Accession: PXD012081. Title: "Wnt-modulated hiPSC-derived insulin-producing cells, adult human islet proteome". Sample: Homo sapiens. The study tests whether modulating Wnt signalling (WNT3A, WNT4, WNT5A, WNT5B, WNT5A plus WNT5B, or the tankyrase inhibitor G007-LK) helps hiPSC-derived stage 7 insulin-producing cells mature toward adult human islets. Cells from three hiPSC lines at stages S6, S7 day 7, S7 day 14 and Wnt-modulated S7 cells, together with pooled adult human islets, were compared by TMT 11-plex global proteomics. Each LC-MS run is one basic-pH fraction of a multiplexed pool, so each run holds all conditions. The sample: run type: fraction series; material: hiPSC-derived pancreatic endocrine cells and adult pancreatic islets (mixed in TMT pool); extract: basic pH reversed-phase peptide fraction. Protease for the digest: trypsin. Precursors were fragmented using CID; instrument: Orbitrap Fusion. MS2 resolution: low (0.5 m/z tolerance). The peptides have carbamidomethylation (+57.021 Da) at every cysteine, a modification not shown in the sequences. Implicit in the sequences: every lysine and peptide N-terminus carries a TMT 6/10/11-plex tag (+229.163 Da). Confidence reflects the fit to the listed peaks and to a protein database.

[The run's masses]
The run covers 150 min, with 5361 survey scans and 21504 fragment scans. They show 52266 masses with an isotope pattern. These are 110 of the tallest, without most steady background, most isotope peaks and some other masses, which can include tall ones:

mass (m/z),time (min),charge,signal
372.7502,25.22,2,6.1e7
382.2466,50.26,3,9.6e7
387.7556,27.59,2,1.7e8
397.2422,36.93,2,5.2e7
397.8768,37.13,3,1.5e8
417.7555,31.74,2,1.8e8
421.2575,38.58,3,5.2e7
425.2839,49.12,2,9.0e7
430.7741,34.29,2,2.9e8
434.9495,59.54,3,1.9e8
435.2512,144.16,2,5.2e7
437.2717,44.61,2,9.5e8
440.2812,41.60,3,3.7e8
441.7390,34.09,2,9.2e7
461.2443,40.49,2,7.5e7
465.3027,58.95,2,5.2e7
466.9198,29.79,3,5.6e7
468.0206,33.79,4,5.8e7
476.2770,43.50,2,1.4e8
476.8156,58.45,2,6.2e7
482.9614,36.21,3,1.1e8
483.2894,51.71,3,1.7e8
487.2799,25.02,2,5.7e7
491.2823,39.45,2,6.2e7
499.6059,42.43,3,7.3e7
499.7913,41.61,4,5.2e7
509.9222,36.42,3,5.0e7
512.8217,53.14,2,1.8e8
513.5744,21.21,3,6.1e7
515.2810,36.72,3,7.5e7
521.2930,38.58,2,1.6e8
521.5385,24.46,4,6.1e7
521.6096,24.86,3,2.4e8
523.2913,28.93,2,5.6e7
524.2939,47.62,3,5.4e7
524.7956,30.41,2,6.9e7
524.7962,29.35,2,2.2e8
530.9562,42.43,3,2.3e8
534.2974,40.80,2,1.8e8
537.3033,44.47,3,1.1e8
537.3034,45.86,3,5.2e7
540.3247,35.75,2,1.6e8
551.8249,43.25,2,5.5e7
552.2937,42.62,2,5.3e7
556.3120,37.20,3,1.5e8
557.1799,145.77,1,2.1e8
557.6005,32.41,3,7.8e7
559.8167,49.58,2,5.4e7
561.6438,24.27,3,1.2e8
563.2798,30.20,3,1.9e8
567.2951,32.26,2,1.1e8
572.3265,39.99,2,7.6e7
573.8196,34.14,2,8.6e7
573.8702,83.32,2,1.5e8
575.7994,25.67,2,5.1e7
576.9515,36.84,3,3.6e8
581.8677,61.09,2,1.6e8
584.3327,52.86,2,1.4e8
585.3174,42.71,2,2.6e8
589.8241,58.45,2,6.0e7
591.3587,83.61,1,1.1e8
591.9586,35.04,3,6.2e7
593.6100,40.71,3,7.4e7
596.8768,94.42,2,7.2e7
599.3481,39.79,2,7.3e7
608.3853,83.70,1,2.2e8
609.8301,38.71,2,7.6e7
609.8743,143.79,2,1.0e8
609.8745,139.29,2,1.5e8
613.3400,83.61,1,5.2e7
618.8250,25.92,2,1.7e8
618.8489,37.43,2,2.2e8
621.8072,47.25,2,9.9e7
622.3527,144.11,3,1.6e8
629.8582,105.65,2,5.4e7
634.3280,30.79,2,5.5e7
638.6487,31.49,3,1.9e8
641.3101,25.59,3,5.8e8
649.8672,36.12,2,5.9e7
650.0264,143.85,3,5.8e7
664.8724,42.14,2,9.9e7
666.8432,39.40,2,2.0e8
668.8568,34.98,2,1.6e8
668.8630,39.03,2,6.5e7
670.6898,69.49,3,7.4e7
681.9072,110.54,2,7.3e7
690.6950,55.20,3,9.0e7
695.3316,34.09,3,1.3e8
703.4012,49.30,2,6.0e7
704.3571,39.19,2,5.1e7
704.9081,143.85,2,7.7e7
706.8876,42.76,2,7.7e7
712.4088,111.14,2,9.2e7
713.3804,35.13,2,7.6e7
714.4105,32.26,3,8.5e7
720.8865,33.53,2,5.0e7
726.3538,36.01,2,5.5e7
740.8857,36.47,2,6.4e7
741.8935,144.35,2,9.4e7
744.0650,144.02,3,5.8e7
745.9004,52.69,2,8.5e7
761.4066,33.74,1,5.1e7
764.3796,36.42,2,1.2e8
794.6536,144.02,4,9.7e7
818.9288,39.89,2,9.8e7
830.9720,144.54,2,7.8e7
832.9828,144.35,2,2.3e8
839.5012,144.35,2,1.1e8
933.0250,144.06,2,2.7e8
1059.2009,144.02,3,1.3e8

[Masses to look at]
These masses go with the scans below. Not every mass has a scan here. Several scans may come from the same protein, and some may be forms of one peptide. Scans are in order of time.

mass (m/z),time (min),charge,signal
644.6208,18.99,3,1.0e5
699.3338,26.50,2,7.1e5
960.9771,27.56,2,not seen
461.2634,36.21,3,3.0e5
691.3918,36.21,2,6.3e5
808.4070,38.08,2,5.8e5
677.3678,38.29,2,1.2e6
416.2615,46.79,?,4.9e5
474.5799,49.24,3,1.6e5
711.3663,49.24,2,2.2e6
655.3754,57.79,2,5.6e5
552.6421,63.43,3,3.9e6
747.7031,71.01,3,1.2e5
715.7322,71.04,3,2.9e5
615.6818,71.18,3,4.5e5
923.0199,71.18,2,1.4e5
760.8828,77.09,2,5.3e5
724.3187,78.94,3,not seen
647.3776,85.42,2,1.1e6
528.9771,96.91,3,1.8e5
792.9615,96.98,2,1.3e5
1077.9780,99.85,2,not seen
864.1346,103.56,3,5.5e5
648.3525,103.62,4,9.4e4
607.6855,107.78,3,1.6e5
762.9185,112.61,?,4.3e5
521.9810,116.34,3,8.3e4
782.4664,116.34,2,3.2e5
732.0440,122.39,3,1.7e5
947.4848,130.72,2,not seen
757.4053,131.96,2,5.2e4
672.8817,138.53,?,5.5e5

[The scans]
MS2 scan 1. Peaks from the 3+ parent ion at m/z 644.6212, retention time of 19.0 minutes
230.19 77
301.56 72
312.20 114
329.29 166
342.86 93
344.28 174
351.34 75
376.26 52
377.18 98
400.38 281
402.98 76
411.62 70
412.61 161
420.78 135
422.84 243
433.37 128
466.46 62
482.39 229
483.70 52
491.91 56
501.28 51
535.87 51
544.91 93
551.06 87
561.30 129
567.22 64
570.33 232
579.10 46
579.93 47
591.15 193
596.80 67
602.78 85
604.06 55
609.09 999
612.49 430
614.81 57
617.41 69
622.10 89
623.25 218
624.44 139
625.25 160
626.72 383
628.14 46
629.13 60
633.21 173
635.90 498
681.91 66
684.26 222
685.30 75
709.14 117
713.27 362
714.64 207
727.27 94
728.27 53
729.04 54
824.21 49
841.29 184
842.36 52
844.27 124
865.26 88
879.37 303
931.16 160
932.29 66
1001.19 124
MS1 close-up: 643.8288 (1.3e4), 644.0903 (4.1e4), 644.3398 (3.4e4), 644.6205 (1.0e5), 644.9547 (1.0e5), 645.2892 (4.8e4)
Peaks accounted for:
mz,ion
312.20,y2
344.28,b1
482.39,y4
501.28,y8++
544.91,y9++
570.33,b3
625.25,y5-NH3 or y10++
681.91,y11++
684.26,b4
685.30,b4 iso1
713.27,y6
841.29,y7
842.36,y7 iso1
844.27,b5
879.37,b13++
931.16,b6
932.29,b6 iso1
1001.19,y8
Candidates:
* NPENCSCQACGLHR - 99%

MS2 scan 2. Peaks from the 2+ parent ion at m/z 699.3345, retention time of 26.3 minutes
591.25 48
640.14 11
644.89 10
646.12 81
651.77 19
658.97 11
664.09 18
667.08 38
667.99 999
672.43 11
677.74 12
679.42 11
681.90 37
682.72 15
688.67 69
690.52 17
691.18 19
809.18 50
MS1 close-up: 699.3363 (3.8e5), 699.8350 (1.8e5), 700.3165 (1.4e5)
Peaks accounted for: no assignments
Candidates:
* MTVEEQM[+15.9949]ER - 55%
* M[+15.9949]TVEEQMER - 5%

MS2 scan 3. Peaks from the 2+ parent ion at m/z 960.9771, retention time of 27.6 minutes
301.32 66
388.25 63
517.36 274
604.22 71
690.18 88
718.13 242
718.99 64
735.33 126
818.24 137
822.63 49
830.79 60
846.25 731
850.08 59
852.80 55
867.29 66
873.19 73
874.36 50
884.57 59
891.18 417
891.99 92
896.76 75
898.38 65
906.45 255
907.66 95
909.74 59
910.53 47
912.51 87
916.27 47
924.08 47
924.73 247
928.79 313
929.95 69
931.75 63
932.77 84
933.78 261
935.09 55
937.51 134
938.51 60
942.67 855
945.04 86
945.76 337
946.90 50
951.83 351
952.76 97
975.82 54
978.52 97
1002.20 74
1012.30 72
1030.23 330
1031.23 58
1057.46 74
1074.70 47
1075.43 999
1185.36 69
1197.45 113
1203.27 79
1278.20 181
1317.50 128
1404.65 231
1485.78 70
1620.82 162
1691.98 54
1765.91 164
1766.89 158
Peaks accounted for:
mz,ion
301.32,b1
388.25,b2
517.36,b3
604.22,b4
690.18,a5
718.13,b5
718.99,b5 iso1
818.24,a6
846.25,b6
873.19,y9-H2O
891.18,y9
891.99,y9 iso1
951.83,p-H2O++
978.52,y10
1012.30,b8-H2O
1030.23,b8
1031.23,b8 iso1
1057.46,y11-H2O
1075.43,y11
1185.36,y12-H2O
1317.50,y13
1404.65,y14
1485.78,b13
1620.82,y16
Candidates:
* ASESNQPSPGSTLSSSR - 99%

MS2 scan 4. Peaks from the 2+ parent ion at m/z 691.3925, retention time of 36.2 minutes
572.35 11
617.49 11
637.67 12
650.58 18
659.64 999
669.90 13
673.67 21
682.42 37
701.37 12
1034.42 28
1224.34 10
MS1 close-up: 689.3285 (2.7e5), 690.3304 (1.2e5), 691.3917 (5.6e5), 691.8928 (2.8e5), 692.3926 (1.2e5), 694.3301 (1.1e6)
Peaks accounted for:
mz,ion
572.35,b4
682.42,p-H2O++
701.37,b5
Candidates:
* GATIEM[+15.9949]ASK - 90%

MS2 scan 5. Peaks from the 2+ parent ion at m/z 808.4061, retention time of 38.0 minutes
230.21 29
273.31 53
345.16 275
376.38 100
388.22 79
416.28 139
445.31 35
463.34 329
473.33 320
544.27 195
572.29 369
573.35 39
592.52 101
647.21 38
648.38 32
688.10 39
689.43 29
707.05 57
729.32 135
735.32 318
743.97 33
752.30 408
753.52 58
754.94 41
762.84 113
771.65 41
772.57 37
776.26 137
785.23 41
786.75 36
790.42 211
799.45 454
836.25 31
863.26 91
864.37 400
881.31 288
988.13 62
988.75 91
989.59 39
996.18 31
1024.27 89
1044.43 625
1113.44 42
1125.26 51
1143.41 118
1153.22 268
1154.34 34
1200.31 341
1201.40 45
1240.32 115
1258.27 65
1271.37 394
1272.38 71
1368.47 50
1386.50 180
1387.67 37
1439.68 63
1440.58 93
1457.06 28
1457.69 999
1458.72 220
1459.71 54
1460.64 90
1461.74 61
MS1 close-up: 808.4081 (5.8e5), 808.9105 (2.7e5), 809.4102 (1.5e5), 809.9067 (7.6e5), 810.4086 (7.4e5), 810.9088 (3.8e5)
Peaks accounted for:
mz,ion
345.16,b1
376.38,y1
388.22,a2
416.28,b2
463.34,y2
473.33,b3
544.27,a4
572.29,b4
573.35,b4 iso1
592.52,y3
735.32,b5
752.30,y4
799.45,p-H2O++
863.26,y5-H2O
864.37,b6
881.31,y5
1024.27,b7
1044.43,y6
1143.41,y7
1153.22,b8
1154.34,b8 iso1
1200.31,y8
1201.40,y8 iso1
1240.32,b9
1271.37,y9
1272.38,y9 iso1
Candidates:
* DAGVYECESK - 99%

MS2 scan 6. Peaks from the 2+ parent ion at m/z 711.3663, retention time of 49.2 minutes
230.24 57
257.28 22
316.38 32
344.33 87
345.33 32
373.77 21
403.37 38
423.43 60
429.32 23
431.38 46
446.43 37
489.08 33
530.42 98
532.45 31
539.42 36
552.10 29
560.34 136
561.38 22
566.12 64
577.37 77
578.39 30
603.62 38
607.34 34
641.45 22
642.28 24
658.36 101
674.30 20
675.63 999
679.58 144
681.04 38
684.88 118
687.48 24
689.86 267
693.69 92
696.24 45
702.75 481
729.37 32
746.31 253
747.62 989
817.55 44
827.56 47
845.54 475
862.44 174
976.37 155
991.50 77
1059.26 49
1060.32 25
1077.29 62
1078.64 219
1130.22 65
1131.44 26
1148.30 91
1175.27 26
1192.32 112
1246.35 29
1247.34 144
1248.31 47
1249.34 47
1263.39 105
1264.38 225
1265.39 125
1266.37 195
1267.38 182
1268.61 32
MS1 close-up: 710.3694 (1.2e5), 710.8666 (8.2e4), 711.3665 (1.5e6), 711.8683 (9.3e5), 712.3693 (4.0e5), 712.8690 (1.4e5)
Peaks accounted for:
mz,ion
257.28,y2-NH3
316.38,a1
344.33,b1
403.37,a2
429.32,y4-NH3
431.38,b2
446.43,y4
532.45,a3
560.34,b3
561.38,b3 iso1
577.37,y5
578.39,y5 iso1
658.36,b4-NH3
675.63,b4
702.75,p-H2O++
746.31,b5
747.62,y7
817.55,a6
827.56,b6-H2O
845.54,b6
862.44,y8
976.37,b7
991.50,y9
1078.64,y10
Candidates:
* NSEDAVMTAVR - 99%

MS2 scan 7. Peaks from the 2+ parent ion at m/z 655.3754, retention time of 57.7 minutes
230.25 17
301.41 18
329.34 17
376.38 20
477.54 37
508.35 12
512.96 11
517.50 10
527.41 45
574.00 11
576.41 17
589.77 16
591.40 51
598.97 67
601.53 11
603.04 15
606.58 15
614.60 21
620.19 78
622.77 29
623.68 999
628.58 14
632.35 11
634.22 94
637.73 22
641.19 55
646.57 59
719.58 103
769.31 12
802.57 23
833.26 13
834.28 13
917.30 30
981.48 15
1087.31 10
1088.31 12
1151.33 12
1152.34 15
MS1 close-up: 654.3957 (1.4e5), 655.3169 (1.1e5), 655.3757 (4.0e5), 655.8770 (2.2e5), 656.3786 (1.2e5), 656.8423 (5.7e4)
Peaks accounted for:
mz,ion
376.38,y1
477.54,y2
591.40,b3
646.57,p-H2O++
719.58,y4
Candidates:
* VM[+15.9949]DLETK - 90%

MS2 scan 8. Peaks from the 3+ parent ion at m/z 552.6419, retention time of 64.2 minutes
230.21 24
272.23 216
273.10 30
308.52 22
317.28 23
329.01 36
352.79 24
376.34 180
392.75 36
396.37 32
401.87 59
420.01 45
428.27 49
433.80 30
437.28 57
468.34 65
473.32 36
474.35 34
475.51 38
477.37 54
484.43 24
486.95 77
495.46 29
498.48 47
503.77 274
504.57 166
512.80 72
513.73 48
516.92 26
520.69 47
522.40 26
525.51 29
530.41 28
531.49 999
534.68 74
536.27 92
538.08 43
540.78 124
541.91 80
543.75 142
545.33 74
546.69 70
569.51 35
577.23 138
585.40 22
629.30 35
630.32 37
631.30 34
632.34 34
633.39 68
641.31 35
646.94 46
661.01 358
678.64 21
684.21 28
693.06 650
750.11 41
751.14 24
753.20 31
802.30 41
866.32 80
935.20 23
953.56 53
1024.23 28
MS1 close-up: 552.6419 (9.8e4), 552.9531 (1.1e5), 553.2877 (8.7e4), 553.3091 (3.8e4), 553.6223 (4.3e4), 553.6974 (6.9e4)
Peaks accounted for: no assignments
Candidates: unassigned

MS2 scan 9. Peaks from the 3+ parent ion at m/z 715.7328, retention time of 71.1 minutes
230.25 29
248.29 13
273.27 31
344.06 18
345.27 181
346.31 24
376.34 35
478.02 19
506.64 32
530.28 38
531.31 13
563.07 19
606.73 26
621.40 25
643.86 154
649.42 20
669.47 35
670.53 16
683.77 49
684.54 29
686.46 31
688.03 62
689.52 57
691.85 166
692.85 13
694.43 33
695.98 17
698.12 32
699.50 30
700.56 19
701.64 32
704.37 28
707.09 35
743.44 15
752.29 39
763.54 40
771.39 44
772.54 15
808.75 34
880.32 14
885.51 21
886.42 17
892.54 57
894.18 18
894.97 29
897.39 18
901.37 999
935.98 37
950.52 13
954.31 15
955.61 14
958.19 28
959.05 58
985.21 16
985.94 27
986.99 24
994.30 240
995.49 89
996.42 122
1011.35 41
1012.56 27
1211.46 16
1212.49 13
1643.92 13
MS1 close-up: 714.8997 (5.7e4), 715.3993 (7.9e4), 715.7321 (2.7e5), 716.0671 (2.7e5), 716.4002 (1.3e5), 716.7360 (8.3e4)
Peaks accounted for:
mz,ion
345.27,b1
376.34,y1
506.64,y8++
530.28,b3
531.31,b3 iso1
606.73,y10++
669.47,y4-NH3
670.53,y4-NH3 iso1
686.46,y4
688.03,y11++
752.29,y12++
771.39,b5
772.54,b5 iso1
808.75,y13++
885.51,b15++
901.37,y15++
Candidates:
* N[+0.9840]GQIQYSIGGPNPGRK - 98%

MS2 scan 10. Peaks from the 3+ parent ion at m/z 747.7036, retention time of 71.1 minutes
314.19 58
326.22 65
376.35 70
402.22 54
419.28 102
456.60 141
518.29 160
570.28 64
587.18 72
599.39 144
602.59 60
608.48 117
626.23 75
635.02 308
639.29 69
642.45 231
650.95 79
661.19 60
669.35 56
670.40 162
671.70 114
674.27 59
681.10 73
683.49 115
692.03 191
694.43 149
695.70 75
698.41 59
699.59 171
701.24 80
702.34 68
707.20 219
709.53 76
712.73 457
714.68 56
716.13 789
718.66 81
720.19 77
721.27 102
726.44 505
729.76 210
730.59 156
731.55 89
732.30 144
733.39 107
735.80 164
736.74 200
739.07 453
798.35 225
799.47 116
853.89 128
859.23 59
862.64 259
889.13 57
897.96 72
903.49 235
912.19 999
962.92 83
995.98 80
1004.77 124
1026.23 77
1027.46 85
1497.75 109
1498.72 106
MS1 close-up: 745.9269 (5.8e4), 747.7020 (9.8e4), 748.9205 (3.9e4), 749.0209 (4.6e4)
Peaks accounted for:
mz,ion
402.22,y4-NH3
419.28,y4
518.29,y5
599.39,b3
635.02,b9++
642.45,a4
670.40,b4
692.03,b10++
726.44,y7-H2O
798.35,b5 or b12++
859.23,y8
862.64,b13++
912.19,b14++
1004.77,b16++
1497.75,b11
1498.72,b11 iso1
Candidates:
* QLQAQIDNQNDPEVGQQS - 90%

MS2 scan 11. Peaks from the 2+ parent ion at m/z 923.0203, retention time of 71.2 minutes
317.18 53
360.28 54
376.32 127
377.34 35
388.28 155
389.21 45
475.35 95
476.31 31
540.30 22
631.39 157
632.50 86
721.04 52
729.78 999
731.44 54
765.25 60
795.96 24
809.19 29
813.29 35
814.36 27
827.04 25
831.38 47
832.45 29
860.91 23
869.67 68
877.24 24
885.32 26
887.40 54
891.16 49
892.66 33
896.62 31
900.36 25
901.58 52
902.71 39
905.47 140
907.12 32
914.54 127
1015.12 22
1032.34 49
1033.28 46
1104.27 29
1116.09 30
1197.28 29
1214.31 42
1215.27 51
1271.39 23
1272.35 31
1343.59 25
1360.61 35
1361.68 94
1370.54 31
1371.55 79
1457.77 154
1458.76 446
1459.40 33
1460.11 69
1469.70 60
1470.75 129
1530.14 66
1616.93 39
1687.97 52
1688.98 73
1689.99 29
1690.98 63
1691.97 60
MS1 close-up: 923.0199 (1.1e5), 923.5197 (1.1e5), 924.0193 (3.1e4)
Peaks accounted for:
mz,ion
317.18,b1
360.28,a2
376.32,y1
377.34,y1 iso1
388.28,b2
389.21,b2 iso1
475.35,y2
476.31,y2 iso1
631.39,y4
729.78,y12++
813.29,b6
901.58,y7-NH3
1370.54,b12
1457.77,y12
1469.70,b13
Candidates:
* SAPPCANSTVGVVK - 99%

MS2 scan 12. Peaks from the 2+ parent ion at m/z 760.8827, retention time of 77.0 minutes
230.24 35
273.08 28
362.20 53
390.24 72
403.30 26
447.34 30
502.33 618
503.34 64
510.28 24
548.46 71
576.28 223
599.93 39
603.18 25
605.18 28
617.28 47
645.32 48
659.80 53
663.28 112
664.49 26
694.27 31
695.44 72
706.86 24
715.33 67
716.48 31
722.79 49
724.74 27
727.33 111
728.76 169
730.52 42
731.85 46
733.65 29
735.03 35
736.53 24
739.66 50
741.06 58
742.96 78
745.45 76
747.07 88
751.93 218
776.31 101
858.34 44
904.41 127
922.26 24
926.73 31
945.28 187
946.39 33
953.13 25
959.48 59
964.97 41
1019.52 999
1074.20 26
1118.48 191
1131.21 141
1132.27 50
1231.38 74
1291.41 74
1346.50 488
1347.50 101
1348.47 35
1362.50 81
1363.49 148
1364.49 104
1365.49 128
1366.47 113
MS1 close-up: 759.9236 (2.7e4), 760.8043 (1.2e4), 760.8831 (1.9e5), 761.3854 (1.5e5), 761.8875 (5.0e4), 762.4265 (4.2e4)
Peaks accounted for:
mz,ion
273.08,y2-NH3
362.20,a1
390.24,b1
403.30,y3
447.34,b2
502.33,y4
503.34,y4 iso1
576.28,b3
617.28,y5
645.32,b4-H2O
663.28,b4
727.33,y6-H2O
745.45,y6
751.93,p-H2O++
776.31,b5
858.34,y7
904.41,b6
945.28,y8
946.39,y8 iso1
1019.52,b7
1118.48,b8
1346.50,b10
1347.50,b10 iso1
Candidates:
* CGESLQDVIDR - 99%

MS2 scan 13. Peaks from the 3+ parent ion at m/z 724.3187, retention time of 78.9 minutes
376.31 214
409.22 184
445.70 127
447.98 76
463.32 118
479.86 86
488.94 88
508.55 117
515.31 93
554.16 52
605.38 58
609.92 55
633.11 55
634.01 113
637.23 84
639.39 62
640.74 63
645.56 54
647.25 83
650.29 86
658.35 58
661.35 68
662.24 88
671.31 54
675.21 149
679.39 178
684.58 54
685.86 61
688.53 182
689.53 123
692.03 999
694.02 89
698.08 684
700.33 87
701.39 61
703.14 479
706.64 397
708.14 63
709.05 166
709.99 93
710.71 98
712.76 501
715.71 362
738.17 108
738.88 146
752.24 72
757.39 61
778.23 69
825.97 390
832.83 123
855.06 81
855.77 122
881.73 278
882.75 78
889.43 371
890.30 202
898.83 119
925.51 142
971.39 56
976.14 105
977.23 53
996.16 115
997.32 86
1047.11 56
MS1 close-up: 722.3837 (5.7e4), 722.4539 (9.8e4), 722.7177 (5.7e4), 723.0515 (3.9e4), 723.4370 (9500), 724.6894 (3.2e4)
Peaks accounted for:
mz,ion
409.22,y3
508.55,y4
710.71,b10++
832.83,b12++
889.43,b5
890.30,b5 iso1
925.51,b14++
Candidates:
* AM[+15.9949]YDYSAQDEDEVSFR - 90%

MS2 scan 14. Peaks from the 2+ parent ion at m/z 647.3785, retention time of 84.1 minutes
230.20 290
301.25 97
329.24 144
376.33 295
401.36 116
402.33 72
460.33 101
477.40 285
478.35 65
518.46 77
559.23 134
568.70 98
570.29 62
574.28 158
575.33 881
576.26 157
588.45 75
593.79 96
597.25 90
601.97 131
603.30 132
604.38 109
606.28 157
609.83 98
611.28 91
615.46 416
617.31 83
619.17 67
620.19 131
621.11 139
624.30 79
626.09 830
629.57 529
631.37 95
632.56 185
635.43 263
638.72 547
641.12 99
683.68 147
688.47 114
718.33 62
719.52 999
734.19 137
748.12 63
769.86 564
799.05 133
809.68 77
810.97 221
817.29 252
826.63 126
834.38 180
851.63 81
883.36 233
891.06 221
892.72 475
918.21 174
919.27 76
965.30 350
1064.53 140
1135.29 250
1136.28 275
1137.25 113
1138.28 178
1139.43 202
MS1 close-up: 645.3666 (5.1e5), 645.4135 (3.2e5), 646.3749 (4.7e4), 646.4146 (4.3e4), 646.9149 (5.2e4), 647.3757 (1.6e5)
Relative to scan 7, the neutral mass is about 15.99 Da lighter. Shared peaks include that scan's y1, y2 and y4. Shifted by that mass: that scan's b3 to 575.33.
Peaks accounted for:
mz,ion
301.25,a1
329.24,b1
376.33,y1
460.33,b2
477.40,y2
478.35,y2 iso1
575.33,b3
576.26,b3 iso1
588.45,y3-H2O
606.28,y3
638.72,p-H2O++
688.47,b4
719.52,y4
817.29,b5
834.38,y5
965.30,y6
Candidates:
* VMDLETK - 99%

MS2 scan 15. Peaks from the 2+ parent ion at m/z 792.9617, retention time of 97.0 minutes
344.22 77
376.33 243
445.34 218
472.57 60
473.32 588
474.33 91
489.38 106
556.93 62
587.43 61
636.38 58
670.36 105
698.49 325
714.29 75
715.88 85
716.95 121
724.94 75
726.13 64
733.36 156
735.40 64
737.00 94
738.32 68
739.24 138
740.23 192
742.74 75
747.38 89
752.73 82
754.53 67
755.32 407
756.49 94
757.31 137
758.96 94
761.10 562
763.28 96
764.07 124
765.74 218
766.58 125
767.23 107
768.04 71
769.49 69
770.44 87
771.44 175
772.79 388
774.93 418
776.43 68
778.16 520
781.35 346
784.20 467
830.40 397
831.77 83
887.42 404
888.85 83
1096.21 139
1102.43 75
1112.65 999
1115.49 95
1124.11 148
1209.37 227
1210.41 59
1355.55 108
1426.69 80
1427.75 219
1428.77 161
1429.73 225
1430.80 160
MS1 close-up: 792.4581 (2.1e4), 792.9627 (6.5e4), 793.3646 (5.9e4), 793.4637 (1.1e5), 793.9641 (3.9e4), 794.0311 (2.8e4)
Peaks accounted for:
mz,ion
344.22,b2
376.33,y1
445.34,a3
473.32,b3
474.33,b3 iso1
489.38,y2
556.93,y8++
636.38,y3
698.49,b5
733.36,y4
738.32,b6-NH3
755.32,b6
756.49,b6 iso1
784.20,p-H2O++
830.40,y5
887.42,y6
1112.65,y8
1209.37,b10
1210.41,b10 iso1
Candidates:
* GGEPQGPPFIK - 99%

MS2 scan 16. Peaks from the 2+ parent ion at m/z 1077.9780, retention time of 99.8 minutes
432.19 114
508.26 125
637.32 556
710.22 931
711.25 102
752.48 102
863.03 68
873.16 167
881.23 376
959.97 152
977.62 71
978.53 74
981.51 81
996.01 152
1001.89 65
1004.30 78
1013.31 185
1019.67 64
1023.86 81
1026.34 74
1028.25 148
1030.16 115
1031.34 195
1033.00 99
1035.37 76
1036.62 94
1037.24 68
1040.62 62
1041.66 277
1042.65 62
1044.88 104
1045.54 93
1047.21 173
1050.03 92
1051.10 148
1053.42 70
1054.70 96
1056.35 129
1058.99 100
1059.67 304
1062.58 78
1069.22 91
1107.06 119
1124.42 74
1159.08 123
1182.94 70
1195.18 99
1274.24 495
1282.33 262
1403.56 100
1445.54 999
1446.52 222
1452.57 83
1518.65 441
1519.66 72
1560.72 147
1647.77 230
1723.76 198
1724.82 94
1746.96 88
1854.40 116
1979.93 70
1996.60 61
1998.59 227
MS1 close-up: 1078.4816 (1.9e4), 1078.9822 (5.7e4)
Peaks accounted for:
mz,ion
432.19,b2
508.26,y4
637.32,y5
710.22,b4
711.25,b4 iso1
752.48,y6
873.16,b5
881.23,y7
978.53,y8-H2O
1013.31,b7-H2O
1031.34,b7
1124.42,y9
1195.18,y10
1274.24,b9
1282.33,y11
1403.56,b10
1445.54,y12
1446.52,y12 iso1
1518.65,b11
1519.66,b11 iso1
1560.72,y13
1647.77,b12
1723.76,y14
1724.82,y14 iso1
1854.40,y15
Candidates:
* AMYDYSAQDEDEVSFR - 99%

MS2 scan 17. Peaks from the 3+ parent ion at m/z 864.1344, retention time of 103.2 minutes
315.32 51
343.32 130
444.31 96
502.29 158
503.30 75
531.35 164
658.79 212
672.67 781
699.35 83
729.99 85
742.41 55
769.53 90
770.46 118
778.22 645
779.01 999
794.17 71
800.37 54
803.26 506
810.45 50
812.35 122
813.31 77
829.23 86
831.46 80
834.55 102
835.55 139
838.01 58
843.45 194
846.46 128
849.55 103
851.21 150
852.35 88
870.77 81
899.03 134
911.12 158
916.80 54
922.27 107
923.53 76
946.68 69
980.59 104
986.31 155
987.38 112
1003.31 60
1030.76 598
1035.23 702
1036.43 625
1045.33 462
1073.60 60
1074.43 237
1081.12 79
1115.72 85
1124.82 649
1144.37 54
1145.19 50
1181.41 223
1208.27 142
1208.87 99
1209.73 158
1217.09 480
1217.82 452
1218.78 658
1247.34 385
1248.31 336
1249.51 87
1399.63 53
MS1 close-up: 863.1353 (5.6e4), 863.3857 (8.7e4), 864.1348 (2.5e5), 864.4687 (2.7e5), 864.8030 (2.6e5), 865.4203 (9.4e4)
Peaks accounted for:
mz,ion
343.32,b1
444.31,b2
502.29,y5
531.35,b3
672.67,b9++
699.35,b5
742.41,a6
769.53,b11-H2O++
770.46,b6
778.22,b11++
794.17,y7
803.26,y13++
829.23,a7
851.21,y8
852.35,y8 iso1
870.77,b13++
899.03,b14++
911.12,y15++
922.27,y9
946.68,y16++
980.59,b15++
986.31,b8
987.38,b8 iso1
1030.76,y18++
1035.23,y10
1045.33,b16++
1074.43,y19++
1124.82,y20++
1144.37,b18++
1208.27,b20++
1247.34,y12
1248.31,y12 iso1
Candidates:
* LTSPAASEKPDLAGYEAQGAR - 99%

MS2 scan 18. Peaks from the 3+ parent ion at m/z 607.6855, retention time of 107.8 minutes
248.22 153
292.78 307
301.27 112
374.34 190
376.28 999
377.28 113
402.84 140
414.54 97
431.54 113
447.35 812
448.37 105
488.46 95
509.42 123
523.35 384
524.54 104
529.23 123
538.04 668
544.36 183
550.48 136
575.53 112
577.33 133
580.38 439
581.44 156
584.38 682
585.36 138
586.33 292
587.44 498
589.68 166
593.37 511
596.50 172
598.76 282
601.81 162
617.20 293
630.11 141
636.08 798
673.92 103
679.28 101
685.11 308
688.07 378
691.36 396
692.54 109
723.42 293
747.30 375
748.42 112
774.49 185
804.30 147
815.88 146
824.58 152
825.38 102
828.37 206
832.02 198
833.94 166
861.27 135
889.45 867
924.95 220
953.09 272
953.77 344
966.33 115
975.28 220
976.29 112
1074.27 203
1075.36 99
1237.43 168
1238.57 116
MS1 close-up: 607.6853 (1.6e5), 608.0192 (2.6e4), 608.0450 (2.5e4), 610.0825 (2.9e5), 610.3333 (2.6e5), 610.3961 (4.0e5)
Peaks accounted for:
mz,ion
292.78,y3++
301.27,b1
374.34,y4++
376.28,y1
377.28,y1 iso1
431.54,b6++
447.35,y2
448.37,y2 iso1
488.46,b7++
509.42,y7++
538.04,b8++
577.33,b3
584.38,y3
585.36,y3 iso1
601.81,p-H2O+++
688.07,b10++
691.36,b4
692.54,b4 iso1
723.42,b11++
747.30,y4
748.42,y4 iso1
804.30,b5
828.37,y5-H2O
Candidates:
* ALYNIGNVYHAK - 75%
* ALYNLGNVYHAK - 25%

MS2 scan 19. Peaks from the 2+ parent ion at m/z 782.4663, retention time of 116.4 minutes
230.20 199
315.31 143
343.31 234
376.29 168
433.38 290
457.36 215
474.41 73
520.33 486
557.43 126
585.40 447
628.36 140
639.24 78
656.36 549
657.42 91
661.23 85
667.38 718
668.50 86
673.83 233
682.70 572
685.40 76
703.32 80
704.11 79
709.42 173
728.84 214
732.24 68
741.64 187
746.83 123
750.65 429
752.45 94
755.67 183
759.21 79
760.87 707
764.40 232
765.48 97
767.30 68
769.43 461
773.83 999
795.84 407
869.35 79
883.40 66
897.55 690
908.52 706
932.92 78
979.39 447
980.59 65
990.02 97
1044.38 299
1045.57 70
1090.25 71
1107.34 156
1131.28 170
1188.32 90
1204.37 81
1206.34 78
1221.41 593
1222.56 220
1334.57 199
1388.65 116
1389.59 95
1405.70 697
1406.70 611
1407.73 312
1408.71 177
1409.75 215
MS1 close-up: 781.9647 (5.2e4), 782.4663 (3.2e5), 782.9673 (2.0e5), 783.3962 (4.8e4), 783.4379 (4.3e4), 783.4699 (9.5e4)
Peaks accounted for:
mz,ion
315.31,a1
343.31,b1
376.29,y1
433.38,y2
457.36,b2
520.33,y3
557.43,a3
585.40,b3
628.36,a4
639.24,b4-NH3
656.36,b4
657.42,b4 iso1
667.38,y4
668.50,y4 iso1
752.45,b5-NH3
769.43,b5
773.83,p-H2O++
897.55,b6
908.52,y6
979.39,y7
1044.38,b7
1045.57,b7 iso1
1221.41,y9
1222.56,y9 iso1
Candidates:
* INQALQFSGK - 99%

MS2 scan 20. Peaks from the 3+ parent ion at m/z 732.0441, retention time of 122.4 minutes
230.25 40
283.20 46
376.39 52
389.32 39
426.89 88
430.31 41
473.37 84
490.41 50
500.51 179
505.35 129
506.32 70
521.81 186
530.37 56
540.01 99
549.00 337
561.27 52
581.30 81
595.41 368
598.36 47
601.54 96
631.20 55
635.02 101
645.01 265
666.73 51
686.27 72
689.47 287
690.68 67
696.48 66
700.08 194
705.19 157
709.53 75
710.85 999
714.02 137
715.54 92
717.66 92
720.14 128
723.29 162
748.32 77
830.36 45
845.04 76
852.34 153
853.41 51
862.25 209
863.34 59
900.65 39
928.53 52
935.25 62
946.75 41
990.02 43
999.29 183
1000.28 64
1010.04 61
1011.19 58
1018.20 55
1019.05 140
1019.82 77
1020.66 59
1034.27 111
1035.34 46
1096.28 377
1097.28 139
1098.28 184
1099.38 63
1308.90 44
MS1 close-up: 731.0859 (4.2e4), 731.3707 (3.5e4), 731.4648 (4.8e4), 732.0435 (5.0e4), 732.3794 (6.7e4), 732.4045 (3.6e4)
Peaks accounted for:
mz,ion
549.00,y9++
561.27,b3
635.02,y5
666.73,b9++
689.47,b4
748.32,y6
852.34,b5
853.41,b5 iso1
862.25,y7
863.34,y7 iso1
999.29,y8 or b6
1096.28,y9
1097.28,y9 iso1
1098.28,b7
1099.38,b7 iso1
Candidates:
* IFAQYM[+15.9949]VPHNLETTER - 99%

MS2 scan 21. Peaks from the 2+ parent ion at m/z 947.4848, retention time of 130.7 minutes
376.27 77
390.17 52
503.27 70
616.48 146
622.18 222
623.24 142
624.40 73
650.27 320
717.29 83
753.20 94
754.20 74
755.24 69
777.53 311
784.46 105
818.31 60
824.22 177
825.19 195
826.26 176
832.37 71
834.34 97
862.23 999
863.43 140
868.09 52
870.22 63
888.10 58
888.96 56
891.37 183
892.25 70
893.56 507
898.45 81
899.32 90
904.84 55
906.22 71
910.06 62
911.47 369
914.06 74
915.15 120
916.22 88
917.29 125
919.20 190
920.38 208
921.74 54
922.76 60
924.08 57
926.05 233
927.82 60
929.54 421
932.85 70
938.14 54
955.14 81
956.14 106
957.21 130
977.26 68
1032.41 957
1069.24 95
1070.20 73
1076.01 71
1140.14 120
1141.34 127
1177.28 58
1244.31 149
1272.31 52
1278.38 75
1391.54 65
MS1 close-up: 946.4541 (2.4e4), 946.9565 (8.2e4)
Peaks accounted for:
mz,ion
390.17,b1
503.27,b2
616.48,b3
650.27,y6
717.29,b4
753.20,y14++
818.31,b5
862.23,y8
899.32,b6-H2O
917.29,b6
977.26,y9
1032.41,b7
1177.28,y11
1244.31,b9
1278.38,y12
1391.54,y13
Candidates:
* CILTTVDPDTGVMSR - 99%

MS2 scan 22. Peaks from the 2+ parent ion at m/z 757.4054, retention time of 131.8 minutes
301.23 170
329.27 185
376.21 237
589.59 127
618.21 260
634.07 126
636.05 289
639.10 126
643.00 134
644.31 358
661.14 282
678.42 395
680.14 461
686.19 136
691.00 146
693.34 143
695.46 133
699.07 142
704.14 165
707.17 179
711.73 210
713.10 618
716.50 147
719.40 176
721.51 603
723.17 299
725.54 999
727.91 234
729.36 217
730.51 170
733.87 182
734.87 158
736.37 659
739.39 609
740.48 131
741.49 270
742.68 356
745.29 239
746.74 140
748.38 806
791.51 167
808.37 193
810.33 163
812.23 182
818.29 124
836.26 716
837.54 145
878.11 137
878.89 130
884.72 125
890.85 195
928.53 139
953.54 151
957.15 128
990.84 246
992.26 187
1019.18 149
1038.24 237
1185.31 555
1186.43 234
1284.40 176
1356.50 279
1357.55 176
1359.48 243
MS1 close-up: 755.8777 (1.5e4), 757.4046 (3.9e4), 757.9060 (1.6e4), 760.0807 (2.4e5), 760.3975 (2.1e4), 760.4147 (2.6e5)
Peaks accounted for:
mz,ion
301.23,a1
329.27,b1
618.21,b3-H2O
636.05,b3
661.14,y6-NH3
678.42,y6
723.17,b4
748.38,p-H2O++
818.29,b5-H2O
836.26,b5
878.11,y8
1038.24,y9
1185.31,y10
1186.43,y10 iso1
Candidates:
* VFCSLPYSVGR - 99%

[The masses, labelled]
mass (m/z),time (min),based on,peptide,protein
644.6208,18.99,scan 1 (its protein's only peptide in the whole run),NPENCSCQACGLHR,CCDC82 (rests on one peptide)
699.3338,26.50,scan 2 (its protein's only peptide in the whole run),MTVEEQM[+15.9949]ER (uncertain),"PLEKHA5, if the peptide is right (rests on one peptide)"
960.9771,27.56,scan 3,ASESNQPSPGSTLSSSR,NR6A1
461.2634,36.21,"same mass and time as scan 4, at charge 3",GATIEM[+15.9949]ASK,ARHGAP12
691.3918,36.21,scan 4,GATIEM[+15.9949]ASK,ARHGAP12
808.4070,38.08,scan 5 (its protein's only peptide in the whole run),DAGVYECESK,VCAM1 (rests on one peptide)
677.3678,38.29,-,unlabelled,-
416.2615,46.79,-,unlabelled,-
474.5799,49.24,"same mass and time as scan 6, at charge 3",NSEDAVMTAVR,EP400
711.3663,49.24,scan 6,NSEDAVMTAVR,EP400
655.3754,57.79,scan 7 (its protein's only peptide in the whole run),VM[+15.9949]DLETK,NHLRC2 (rests on one peptide)
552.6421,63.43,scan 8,unlabelled,-
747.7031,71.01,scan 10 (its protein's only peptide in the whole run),QLQAQIDNQNDPEVGQQS,GPRASP2 (rests on one peptide)
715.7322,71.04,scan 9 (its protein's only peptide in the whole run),N[+0.9840]GQIQYSIGGPNPGRK,NHLRC2 (rests on one peptide)
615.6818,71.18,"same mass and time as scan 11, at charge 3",SAPPCANSTVGVVK,C2CD5
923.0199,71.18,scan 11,SAPPCANSTVGVVK,C2CD5
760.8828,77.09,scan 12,CGESLQDVIDR,EP400
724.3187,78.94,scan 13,AM[+15.9949]YDYSAQDEDEVSFR,NEBL (or a close relative)
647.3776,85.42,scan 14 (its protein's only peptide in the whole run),VMDLETK,NHLRC2 (rests on one peptide)
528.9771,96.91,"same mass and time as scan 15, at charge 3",GGEPQGPPFIK,EPPK1
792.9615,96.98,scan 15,GGEPQGPPFIK,EPPK1
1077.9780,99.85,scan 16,AMYDYSAQDEDEVSFR,NEBL (or a close relative)
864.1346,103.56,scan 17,LTSPAASEKPDLAGYEAQGAR,GPSM1
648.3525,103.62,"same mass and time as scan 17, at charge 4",LTSPAASEKPDLAGYEAQGAR,GPSM1
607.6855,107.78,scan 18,ALYNIGNVYHAK (I or L uncertain),GPSM1 (or a close relative)
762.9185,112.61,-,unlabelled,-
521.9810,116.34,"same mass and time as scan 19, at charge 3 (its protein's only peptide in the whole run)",INQALQFSGK,MYO5C (rests on one peptide)
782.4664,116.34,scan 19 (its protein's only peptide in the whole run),INQALQFSGK,MYO5C (rests on one peptide)
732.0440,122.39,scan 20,IFAQYM[+15.9949]VPHNLETTER,PDS5B
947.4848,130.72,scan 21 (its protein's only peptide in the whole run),CILTTVDPDTGVMSR,MTARC1 (rests on one peptide)
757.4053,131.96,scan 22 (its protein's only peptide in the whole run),VFCSLPYSVGR,PRR14L (rests on one peptide)
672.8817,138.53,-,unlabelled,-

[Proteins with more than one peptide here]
- Scans 6 and 12: 2 peptides of E1A-binding protein p400 (EP400, Q96L91). These scans cover residues 1820-1830 and 2184-2194 of its 3159 residues.
- Scans 7, 9 and 14: 2 peptides of NHL repeat-containing protein 2 (NHLRC2, Q8NBF2). These scans cover residues 254-269 and 558-564 of its 726 residues.
- Scans 17 and 18: 2 peptides of G-protein-signaling modulator 1 (GPSM1, Q86YR5). These scans cover residues 148-159 and 385-405 of its 675 residues. 1 of the peptides could also come from a close relative.